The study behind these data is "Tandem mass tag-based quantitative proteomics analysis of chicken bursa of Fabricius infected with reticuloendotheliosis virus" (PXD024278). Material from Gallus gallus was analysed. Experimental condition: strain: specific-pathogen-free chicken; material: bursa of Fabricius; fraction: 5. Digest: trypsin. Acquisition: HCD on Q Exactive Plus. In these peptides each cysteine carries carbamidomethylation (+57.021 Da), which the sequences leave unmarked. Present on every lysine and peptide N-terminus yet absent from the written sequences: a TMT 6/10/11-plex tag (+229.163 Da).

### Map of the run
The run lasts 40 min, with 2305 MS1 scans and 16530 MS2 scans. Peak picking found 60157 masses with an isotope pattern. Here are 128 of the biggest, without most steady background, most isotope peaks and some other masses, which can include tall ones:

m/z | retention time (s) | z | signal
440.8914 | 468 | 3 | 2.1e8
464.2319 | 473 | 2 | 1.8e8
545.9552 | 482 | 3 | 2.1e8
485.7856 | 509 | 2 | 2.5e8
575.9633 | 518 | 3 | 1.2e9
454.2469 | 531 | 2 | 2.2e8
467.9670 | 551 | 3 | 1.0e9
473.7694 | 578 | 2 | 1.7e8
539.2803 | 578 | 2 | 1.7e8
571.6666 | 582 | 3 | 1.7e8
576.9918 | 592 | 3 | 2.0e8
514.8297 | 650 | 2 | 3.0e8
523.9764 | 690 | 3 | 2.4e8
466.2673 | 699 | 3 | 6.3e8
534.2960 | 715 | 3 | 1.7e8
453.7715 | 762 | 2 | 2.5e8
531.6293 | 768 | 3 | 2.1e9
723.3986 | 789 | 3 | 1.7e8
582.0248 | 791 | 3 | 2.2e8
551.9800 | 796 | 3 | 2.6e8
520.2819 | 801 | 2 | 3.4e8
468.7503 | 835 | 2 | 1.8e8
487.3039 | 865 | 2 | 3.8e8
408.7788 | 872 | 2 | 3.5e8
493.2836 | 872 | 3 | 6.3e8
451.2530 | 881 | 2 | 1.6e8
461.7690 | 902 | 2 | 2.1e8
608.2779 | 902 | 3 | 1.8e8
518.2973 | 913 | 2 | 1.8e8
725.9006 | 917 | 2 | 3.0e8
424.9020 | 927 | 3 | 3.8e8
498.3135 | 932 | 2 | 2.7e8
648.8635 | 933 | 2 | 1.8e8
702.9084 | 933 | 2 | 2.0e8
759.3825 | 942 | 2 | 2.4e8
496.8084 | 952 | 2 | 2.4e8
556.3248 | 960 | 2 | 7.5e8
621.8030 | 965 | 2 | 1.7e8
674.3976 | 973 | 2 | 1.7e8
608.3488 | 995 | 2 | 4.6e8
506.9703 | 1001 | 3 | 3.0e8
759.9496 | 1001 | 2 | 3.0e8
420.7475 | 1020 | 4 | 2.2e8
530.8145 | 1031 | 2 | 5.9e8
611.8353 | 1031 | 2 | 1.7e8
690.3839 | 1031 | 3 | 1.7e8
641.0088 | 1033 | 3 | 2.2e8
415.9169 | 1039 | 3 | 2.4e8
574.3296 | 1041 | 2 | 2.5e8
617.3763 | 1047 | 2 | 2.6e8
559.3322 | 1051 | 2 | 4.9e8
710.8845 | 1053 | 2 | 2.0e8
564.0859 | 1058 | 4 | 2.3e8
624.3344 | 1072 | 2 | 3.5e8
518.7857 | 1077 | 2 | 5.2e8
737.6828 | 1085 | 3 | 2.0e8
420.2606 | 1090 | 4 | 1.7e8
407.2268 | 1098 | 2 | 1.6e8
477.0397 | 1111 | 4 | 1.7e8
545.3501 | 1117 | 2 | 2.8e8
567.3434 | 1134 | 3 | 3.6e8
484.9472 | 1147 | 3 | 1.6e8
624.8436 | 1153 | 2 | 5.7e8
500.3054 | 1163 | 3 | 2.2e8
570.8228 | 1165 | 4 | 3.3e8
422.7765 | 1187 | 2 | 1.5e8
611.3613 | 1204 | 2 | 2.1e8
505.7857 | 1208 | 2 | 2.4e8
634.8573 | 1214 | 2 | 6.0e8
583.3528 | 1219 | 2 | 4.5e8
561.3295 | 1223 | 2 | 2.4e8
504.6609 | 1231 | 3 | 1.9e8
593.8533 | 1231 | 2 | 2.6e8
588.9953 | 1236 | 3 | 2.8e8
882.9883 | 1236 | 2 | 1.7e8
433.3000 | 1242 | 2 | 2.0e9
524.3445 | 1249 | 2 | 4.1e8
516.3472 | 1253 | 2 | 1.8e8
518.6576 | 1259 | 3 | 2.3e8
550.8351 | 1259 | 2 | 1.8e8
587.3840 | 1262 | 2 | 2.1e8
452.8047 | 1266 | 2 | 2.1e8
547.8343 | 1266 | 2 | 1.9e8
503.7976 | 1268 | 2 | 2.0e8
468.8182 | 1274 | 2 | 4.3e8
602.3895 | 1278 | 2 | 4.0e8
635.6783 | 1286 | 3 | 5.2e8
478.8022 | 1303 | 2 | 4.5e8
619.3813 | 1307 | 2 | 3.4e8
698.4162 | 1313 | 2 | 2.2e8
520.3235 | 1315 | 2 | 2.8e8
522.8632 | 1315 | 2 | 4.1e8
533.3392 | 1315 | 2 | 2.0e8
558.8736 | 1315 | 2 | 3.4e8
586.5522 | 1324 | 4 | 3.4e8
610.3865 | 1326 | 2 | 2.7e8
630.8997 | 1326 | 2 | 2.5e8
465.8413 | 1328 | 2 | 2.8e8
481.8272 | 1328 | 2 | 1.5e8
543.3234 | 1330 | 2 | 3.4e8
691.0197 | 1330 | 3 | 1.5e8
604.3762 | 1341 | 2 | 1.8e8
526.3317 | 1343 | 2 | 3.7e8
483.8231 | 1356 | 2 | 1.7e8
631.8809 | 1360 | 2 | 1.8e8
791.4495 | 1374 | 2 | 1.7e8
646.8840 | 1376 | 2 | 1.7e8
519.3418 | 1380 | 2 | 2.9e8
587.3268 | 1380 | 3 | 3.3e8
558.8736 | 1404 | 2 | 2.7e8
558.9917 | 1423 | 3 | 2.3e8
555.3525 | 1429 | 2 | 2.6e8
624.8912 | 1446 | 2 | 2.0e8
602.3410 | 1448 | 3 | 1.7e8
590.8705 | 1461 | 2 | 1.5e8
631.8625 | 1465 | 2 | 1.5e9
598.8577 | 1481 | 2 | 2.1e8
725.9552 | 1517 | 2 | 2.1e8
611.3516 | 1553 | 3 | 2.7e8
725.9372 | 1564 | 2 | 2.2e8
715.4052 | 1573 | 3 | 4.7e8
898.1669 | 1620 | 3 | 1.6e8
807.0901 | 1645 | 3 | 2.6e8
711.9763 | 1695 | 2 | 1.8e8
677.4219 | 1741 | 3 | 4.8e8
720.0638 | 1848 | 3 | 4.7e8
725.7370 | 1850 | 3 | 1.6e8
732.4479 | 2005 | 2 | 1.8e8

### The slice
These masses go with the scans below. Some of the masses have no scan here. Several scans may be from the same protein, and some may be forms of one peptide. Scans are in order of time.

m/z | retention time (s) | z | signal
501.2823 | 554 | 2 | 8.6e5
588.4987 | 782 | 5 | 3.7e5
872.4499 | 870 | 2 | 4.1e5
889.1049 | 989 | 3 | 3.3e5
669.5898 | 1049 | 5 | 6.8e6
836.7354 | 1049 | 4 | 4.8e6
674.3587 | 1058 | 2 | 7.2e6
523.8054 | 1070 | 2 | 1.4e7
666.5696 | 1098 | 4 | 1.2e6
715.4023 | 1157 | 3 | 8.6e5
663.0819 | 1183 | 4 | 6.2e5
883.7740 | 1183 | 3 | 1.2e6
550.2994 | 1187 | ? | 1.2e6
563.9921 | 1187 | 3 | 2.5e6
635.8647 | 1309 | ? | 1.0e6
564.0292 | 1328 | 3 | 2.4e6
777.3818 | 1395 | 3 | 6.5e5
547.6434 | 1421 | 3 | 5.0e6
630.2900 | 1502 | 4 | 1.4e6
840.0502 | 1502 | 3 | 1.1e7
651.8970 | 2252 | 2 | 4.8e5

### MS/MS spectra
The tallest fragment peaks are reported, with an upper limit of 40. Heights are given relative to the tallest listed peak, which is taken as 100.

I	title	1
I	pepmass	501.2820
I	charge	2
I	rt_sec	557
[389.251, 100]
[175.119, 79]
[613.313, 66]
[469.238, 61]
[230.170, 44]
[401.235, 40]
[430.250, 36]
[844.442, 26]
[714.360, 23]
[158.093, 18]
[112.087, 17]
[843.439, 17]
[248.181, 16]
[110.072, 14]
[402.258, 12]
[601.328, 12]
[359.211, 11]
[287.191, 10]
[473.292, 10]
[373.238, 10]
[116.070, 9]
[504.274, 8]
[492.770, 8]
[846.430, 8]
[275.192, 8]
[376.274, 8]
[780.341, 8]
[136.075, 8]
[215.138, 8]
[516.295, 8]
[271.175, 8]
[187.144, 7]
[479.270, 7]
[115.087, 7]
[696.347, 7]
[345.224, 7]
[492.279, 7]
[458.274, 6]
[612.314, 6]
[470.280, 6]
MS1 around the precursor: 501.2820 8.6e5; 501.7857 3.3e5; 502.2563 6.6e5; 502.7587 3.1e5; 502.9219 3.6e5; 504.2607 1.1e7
Proposed sequence: GNPN(deam)TLR
How sure: 0.99
Peaks accounted for: 175.119 y1, 389.251 y3, 504.274 y4, 601.328 y5, 287.191 b1, 401.235 b2, 613.313 b4, 714.360 b5, 158.093 y1-NH3, 271.175 y2-NH3, 696.347 b5-H2O, 373.238 a2, 492.279 prec-H2O++, 492.770 prec-NH3++, 187.144 int. TL-CO, 215.138 int. TL, 112.087 imm. R-NH3, 230.170 tag ion

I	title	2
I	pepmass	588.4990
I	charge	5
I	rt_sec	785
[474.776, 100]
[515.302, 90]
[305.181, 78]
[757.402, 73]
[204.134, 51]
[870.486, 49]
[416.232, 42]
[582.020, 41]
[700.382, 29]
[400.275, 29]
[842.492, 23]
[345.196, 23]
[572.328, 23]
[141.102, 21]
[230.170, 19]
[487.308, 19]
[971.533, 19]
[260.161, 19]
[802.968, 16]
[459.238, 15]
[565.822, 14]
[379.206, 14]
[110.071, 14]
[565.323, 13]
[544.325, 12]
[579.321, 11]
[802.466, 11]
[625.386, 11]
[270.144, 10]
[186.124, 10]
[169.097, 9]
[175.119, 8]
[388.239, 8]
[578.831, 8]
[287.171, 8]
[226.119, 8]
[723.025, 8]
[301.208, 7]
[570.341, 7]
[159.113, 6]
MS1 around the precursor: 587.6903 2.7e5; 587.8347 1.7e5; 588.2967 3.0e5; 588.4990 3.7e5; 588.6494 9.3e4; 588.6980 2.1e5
Proposed sequence: AVPQM(ox)PTGMEKEEESEHHLQR as its M+1 isotope
How sure: 0.25
Competing matches: AVPQMPTGM(ox)EKEEESEHHLQR as its M+1 isotope - 0.20
These differ only in where the modification sits.
Peaks accounted for (best match): 175.119 y1, 301.208 b1, 400.275 b2, 625.386 b4, 110.071 imm. H, 230.170 tag ion

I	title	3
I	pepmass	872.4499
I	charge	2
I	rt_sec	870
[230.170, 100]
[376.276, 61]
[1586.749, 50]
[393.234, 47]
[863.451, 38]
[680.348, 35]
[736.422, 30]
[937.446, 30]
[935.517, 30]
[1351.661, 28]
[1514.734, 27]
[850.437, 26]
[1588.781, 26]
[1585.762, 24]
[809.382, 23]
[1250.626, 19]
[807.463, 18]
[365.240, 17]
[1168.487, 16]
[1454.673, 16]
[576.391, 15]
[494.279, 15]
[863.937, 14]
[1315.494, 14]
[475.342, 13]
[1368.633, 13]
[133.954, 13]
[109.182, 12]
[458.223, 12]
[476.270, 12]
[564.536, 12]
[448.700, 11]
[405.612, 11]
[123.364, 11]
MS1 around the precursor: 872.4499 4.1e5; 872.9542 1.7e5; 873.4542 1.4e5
Proposed sequence: YTGEEQACTVK
How sure: 0.99
Peaks accounted for: 376.276 y1, 475.342 y2, 576.391 y3, 736.422 y4, 807.463 y5, 935.517 y6, 1250.626 y9, 1351.661 y10, 393.234 b1, 494.279 b2, 680.348 b4, 809.382 b5, 937.446 b6, 1368.633 b10, 476.270 b2-H2O, 365.240 a1, 863.451 prec-H2O++, 863.937 prec-NH3++, 230.170 tag ion

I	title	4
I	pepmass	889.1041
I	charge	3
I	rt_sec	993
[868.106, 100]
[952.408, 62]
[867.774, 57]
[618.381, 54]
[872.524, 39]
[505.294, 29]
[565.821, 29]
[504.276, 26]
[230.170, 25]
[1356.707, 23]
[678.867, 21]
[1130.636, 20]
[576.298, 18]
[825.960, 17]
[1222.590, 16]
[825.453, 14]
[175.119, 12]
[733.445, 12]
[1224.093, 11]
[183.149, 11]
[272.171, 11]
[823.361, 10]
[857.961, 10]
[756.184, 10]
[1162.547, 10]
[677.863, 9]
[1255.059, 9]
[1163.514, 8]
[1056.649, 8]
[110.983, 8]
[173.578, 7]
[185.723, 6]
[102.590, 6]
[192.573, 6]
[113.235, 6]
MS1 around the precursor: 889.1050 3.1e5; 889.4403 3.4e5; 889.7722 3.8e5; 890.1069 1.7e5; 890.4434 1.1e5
Proposed sequence: CSVCSEPIM(ox)PEPGKDETVR
How sure: 0.90
Peaks accounted for: 175.119 y1, 504.276 y4, 1130.636 y8, 565.821 y8++, 1356.707 y10, 678.867 y10++, 576.298 b3, 823.361 b5, 952.408 b6, 1162.547 b8, 867.774 prec-CH4SO+++, 230.170 tag ion, 868.106 prec-CH4SO+++ 13C

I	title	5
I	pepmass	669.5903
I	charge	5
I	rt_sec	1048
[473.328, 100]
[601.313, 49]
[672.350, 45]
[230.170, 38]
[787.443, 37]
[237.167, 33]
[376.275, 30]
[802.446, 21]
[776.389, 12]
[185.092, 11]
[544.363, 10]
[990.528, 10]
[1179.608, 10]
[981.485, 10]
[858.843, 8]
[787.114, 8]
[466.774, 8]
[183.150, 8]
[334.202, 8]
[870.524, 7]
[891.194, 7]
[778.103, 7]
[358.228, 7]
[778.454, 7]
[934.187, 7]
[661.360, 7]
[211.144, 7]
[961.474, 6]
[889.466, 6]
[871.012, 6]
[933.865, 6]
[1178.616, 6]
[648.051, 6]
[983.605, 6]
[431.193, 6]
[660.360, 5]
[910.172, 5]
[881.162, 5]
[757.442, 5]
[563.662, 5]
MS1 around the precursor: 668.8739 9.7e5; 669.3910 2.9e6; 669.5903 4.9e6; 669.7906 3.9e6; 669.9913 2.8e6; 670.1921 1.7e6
Proposed sequence: QQDAPPDKPPAPSSQKPLASAAPK as its M+1 isotope
How sure: 0.99
Peaks accounted for: 376.275 y1, 473.328 y2, 237.167 y2++, 544.363 y3, 983.605 y8, 870.524 y13++, 858.843 y19+++, 891.194 y20+++, 358.228 b1, 601.313 b3, 672.350 b4, 981.485 b7, 802.446 b11++, 787.443 b16+++, 881.162 b19+++, 910.172 b20+++, 933.865 b21+++, 661.360 b8-NH3++, 183.150 int. PL-CO, 185.092 int. PS, 211.144 int. PL, 757.442 int. PSSQK, 230.170 tag ion

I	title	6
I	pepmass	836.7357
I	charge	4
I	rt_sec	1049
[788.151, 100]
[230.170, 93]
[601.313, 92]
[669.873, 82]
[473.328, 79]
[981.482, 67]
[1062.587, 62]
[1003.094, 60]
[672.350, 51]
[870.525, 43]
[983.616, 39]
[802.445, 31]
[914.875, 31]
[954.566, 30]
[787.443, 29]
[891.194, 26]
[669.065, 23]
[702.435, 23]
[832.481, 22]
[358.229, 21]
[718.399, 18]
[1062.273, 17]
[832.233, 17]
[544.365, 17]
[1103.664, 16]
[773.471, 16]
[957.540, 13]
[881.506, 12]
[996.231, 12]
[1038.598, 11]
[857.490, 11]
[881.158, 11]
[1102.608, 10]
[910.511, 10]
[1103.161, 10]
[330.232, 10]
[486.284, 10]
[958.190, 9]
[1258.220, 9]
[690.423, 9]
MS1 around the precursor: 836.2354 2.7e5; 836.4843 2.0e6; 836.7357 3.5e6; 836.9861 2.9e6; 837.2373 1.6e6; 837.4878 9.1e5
Proposed sequence: QQDAPPDKPPAPSSQKPLASAAPK as its M+1 isotope
How sure: 0.99
Peaks accounted for: 473.328 y2, 544.365 y3, 702.435 y5, 773.471 y6, 983.616 y8, 870.525 y13++, 954.566 y15++, 1003.094 y16++, 669.065 y16+++, 788.151 y17+++, 891.194 y20+++, 914.875 y21+++, 358.229 b1, 486.284 b2, 601.313 b3, 672.350 b4, 981.482 b7, 669.873 b8++, 718.399 b9++, 802.445 b11++, 787.443 b16+++, 857.490 b18+++, 957.540 b22+++, 330.232 a1, 832.233 prec-NH3++++, 230.170 tag ion, 832.481 prec-NH3++++ 13C

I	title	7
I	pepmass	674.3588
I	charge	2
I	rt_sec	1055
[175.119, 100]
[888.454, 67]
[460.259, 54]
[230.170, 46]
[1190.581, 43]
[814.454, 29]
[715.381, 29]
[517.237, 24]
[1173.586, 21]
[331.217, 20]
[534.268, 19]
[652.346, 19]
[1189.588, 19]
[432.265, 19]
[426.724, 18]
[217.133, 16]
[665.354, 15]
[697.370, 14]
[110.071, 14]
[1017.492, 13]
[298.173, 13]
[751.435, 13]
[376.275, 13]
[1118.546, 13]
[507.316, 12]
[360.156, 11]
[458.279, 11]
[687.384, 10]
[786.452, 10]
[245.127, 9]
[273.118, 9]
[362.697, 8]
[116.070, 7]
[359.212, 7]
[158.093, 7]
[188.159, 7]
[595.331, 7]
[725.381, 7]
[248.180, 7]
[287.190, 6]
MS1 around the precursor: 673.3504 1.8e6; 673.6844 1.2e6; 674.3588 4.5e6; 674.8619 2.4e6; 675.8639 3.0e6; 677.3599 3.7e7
Proposed sequence: TEPGTVPFDR
How sure: 0.99
Peaks accounted for: 175.119 y1, 534.268 y4, 888.454 y8, 1017.492 y9, 331.217 b1, 460.259 b2, 715.381 b5, 814.454 b6, 1173.586 b9, 158.093 y1-NH3, 273.118 y2-NH3, 517.237 y4-NH3, 697.370 b5-H2O, 432.265 a2, 687.384 a5, 786.452 a6, 665.354 prec-H2O++, 217.133 int. PF-CO, 245.127 int. PF, 298.173 int. TVP, 360.156 int. PFD, 230.170 tag ion

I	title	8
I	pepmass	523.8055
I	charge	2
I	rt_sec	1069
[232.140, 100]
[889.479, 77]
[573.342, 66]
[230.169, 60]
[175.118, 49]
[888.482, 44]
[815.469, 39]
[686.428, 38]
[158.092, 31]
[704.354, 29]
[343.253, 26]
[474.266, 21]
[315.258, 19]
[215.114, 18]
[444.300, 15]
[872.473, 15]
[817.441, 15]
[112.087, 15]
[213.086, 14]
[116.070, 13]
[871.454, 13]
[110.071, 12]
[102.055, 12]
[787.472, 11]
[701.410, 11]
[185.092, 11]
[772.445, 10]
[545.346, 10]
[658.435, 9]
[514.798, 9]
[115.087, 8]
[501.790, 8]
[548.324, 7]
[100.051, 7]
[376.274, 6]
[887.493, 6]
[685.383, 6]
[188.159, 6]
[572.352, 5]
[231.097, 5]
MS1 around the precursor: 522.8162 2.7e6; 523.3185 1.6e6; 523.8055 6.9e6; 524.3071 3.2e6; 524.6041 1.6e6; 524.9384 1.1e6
Proposed sequence: LTELEGR
How sure: 0.99
Peaks accounted for: 175.118 y1, 232.140 y2, 474.266 y4, 704.354 y6, 343.253 b1, 444.300 b2, 573.342 b3, 686.428 b4, 815.469 b5, 158.092 y1-NH3, 215.114 y2-NH3, 315.258 a1, 545.346 a3, 658.435 a4, 787.472 a5, 514.798 prec-H2O++, 213.086 int. TE-H2O, 231.097 int. TE, 102.055 imm. E, 112.087 imm. R-NH3, 230.169 tag ion

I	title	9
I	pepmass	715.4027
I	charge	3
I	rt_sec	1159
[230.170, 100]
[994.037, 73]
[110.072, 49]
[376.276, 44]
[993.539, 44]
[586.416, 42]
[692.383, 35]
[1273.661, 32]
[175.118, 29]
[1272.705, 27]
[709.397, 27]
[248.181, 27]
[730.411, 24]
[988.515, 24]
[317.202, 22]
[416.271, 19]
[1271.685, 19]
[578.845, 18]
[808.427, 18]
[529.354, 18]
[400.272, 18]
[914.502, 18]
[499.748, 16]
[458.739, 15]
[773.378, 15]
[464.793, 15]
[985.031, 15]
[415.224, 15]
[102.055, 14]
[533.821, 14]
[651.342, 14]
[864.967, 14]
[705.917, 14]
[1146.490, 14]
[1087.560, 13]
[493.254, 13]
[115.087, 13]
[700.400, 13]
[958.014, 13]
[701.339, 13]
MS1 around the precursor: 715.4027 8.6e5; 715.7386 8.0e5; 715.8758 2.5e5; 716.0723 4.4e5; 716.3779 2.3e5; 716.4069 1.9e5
Proposed sequence: SVLSENEVEEGRPLK
How sure: 0.99
Peaks accounted for: 376.276 y1, 586.416 y3, 400.272 y5++, 464.793 y6++, 578.845 y8++, 700.400 y10++, 808.427 y12++, 864.967 y13++, 914.502 y14++, 317.202 b1, 416.271 b2, 529.354 b3, 988.515 b7, 709.397 prec-H2O+++, 102.055 imm. E, 230.170 tag ion

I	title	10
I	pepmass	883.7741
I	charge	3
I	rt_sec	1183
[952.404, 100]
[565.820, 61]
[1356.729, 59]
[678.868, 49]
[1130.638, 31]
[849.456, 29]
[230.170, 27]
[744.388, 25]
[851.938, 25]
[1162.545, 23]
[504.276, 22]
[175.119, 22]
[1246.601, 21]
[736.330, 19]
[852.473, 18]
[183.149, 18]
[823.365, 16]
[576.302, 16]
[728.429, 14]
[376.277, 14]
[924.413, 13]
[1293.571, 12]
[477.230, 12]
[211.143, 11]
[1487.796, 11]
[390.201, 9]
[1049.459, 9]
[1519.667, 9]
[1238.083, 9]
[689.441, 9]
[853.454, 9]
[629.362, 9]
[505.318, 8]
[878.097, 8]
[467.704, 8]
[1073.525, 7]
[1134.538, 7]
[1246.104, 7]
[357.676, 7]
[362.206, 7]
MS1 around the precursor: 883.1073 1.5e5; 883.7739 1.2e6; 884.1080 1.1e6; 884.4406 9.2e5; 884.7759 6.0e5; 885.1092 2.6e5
Compared with scan 4, this peptide measures about 15.99 Da lighter. The peaks in common include scan 4's b6, b8, y1, y4, y8, y8++, y10 and y10++.
Proposed sequence: CSVCSEPIMPEPGKDETVR
How sure: 0.99
Peaks accounted for: 175.119 y1, 504.276 y4, 1130.638 y8, 565.820 y8++, 1356.729 y10, 678.868 y10++, 744.388 y11++, 849.456 y13++, 390.201 b1, 477.230 b2, 576.302 b3, 736.330 b4, 823.365 b5, 952.404 b6, 1049.459 b7, 1162.545 b8, 1293.571 b9, 1519.667 b11, 1073.525 b15++, 1238.083 b18++, 362.206 a1, 924.413 a6, 878.097 prec-NH3+++, 183.149 int. PI-CO, 211.143 int. PI, 853.454 int. PEPGKD, 230.170 tag ion

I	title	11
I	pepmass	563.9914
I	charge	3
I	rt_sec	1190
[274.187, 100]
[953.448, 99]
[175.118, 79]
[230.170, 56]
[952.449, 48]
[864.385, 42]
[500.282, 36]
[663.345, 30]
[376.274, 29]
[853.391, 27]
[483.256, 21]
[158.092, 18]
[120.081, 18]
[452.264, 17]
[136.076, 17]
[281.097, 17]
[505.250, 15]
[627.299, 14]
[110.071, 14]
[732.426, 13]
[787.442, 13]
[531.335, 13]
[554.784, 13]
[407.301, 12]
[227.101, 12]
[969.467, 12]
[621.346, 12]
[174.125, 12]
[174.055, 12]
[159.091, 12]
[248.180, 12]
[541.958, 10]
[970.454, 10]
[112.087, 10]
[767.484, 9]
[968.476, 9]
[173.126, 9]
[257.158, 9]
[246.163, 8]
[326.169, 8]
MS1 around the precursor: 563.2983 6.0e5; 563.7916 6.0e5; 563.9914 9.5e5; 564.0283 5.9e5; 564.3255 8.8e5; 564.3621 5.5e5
Proposed sequence: RFAALDGSVQQLR
How sure: 0.40
Peaks accounted for: 175.118 y1, 787.442 y7, 452.264 b6++, 158.092 y1-NH3, 112.087 imm. R-NH3, 120.081 imm. F, 230.170 tag ion

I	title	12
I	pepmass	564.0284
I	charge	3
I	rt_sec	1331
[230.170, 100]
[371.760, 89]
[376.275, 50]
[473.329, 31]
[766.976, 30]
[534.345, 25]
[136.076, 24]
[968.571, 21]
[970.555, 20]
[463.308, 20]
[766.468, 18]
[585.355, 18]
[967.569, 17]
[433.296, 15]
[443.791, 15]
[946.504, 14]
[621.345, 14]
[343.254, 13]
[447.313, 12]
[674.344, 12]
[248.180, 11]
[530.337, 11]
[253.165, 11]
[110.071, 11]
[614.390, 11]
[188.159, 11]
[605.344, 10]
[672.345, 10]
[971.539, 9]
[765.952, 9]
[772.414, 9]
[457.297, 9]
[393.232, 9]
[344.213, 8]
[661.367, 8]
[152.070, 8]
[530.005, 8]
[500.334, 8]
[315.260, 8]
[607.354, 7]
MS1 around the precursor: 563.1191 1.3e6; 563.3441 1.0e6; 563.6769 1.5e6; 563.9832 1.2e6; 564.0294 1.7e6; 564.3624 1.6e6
Proposed sequence: GKIEILDSK
How sure: 0.90
Peaks accounted for: 376.275 y1, 463.308 y2, 443.791 b4++, 500.334 b5++, 614.390 b7++, 230.170 tag ion

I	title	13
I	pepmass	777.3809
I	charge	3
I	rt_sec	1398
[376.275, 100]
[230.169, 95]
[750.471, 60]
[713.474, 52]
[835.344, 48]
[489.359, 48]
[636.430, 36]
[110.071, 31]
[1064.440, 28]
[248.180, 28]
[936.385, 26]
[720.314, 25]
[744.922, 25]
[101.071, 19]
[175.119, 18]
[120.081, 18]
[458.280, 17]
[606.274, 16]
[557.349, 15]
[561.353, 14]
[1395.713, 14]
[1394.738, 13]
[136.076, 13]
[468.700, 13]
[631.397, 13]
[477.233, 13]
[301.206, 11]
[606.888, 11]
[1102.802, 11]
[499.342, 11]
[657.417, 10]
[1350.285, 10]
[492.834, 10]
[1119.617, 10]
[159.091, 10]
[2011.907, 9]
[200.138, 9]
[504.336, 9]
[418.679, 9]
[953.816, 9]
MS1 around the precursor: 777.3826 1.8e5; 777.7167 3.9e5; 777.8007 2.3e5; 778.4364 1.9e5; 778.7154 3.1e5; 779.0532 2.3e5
Proposed sequence: SCENDTQSSDNINFLK
How sure: 0.99
Peaks accounted for: 376.275 y1, 489.359 y2, 636.430 y3, 750.471 y4, 1394.738 y10, 477.233 b2, 606.274 b3, 720.314 b4, 835.344 b5, 936.385 b6, 1064.440 b7, 101.071 imm. Q, 120.081 imm. F, 230.169 tag ion

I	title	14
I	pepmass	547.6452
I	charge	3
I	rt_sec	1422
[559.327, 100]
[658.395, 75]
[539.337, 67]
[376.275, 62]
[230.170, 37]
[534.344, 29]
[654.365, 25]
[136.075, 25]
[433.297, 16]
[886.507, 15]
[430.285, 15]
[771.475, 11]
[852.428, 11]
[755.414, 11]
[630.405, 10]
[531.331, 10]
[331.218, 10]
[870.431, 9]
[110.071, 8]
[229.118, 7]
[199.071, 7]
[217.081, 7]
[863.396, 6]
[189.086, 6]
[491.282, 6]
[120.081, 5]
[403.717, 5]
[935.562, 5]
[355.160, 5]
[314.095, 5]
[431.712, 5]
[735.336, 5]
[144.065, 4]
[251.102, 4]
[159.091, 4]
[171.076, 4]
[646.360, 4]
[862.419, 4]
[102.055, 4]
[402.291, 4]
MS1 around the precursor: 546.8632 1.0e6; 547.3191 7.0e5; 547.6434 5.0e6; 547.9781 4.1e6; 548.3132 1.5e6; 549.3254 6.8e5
Proposed sequence: TVEVLDTDYK
How sure: 0.99
Peaks accounted for: 376.275 y1, 539.337 y2, 654.365 y3, 755.414 y4, 870.431 y5, 331.218 b1, 430.285 b2, 559.327 b3, 658.395 b4, 771.475 b5, 886.507 b6, 852.428 y5-H2O, 402.291 a2, 531.331 a3, 630.405 a4, 189.086 int. DT-CO, 199.071 int. DT-H2O, 217.081 int. DT, 229.118 int. VE, 102.055 imm. E, 136.075 imm. Y, 230.170 tag ion

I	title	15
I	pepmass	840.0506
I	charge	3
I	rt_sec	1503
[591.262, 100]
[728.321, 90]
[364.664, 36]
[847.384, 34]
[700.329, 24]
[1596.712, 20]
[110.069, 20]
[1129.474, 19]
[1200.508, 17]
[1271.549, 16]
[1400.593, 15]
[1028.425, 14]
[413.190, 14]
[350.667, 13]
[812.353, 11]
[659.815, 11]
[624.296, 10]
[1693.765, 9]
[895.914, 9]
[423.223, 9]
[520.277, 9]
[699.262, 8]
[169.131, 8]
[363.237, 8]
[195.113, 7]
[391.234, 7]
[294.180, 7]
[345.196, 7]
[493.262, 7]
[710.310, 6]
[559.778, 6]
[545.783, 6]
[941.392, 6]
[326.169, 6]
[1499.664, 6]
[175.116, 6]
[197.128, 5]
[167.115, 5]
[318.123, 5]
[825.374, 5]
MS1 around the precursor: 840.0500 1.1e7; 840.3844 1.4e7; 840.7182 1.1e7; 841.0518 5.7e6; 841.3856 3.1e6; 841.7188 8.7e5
Proposed sequence: DMDHPPPVEAATSELCGFCR
How sure: 0.99
Peaks accounted for: 175.116 y1, 699.262 y5, 812.353 y6, 941.392 y7, 1028.425 y8, 1129.474 y9, 1200.508 y10, 1271.549 y11, 1400.593 y12, 1499.664 y13, 1596.712 y14, 1693.765 y15, 847.384 y15++, 895.914 y16++, 345.196 b1, 591.262 b3, 728.321 b4, 364.664 b4++, 825.374 b5, 413.190 b5++, 559.778 b8++, 624.296 b9++, 659.815 b10++, 318.123 y2-NH3, 710.310 b4-H2O, 700.329 a4, 195.113 int. PP, 197.128 int. PV, 294.180 int. PPV, 326.169 int. PVE, 391.234 int. PPPV, 423.223 int. PPVE, 520.277 int. PPPVE, 110.069 imm. H

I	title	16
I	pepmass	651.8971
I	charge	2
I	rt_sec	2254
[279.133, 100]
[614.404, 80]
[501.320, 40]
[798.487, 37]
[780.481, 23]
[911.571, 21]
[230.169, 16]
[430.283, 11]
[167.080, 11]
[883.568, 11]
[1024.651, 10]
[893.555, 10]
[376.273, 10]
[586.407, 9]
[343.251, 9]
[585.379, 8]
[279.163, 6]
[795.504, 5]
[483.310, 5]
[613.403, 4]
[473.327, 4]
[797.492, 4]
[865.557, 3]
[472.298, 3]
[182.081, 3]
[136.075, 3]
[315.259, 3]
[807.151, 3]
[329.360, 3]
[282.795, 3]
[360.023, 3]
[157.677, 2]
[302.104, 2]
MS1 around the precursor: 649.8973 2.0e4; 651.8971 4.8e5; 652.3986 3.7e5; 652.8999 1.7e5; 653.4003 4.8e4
Proposed sequence: LSALPSLLPY
How sure: 0.99
Peaks accounted for: 182.081 y1, 279.133 y2, 343.251 b1, 430.283 b2, 501.320 b3, 614.404 b4, 798.487 b6, 911.571 b7, 1024.651 b8, 483.310 b3-H2O, 780.481 b6-H2O, 893.555 b7-H2O, 315.259 a1, 473.327 a3, 586.407 a4, 136.075 imm. Y, 230.169 tag ion

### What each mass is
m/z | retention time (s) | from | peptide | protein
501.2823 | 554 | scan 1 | GNPN(deam)TLR | TBCC
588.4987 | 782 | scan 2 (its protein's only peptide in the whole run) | AVPQM(ox)PTGMEKEEESEHHLQR as its M+1 isotope (only a guess) | EPC1, if the peptide is right (rests on one peptide)
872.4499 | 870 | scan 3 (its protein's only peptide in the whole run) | YTGEEQACTVK | FNDC3B (rests on one peptide)
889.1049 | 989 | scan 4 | CSVCSEPIM(ox)PEPGKDETVR | ZYX
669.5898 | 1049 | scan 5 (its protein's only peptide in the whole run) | QQDAPPDKPPAPSSQKPLASAAPK as its M+1 isotope | LPXN (rests on one peptide)
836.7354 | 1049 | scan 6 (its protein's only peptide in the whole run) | QQDAPPDKPPAPSSQKPLASAAPK as its M+1 isotope | LPXN (rests on one peptide)
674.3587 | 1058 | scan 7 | TEPGTVPFDR | EMILIN1
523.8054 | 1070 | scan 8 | LTELEGR | EMILIN1
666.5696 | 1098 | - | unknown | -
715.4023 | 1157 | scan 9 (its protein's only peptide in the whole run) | SVLSENEVEEGRPLK | CLSPN (rests on one peptide)
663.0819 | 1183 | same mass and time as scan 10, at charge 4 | CSVCSEPIMPEPGKDETVR | ZYX
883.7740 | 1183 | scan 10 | CSVCSEPIMPEPGKDETVR | ZYX
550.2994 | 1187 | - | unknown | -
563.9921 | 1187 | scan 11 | RFAALDGSVQQLR (only a guess) | EMILIN1, if the peptide is right
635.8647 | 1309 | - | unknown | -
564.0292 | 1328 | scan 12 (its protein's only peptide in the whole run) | GKIEILDSK | C12orf45 (rests on one peptide)
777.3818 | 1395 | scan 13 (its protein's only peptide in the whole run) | SCENDTQSSDNINFLK | INPPL1A (rests on one peptide)
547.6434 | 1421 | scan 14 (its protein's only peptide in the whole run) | TVEVLDTDYK | EXFABP (rests on one peptide)
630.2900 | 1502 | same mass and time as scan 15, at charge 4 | DMDHPPPVEAATSELCGFCR | ZYX
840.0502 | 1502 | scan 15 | DMDHPPPVEAATSELCGFCR | ZYX
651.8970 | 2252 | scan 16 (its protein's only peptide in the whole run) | LSALPSLLPY | IAH1 (rests on one peptide)

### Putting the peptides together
- Scans 4, 10 and 15: 2 peptides of Zyxin (ZYX, Q04584). These scans cover residues 337-356 and 472-490 of its 542 residues.
- Scans 7 and 8: 2 peptides of Elastin microfibril interfacer 1 (EMILIN1, A0A8V0Y0F3). These scans cover residues 360-366 and 658-667 of its 788 residues. Scan 11 may belong here too.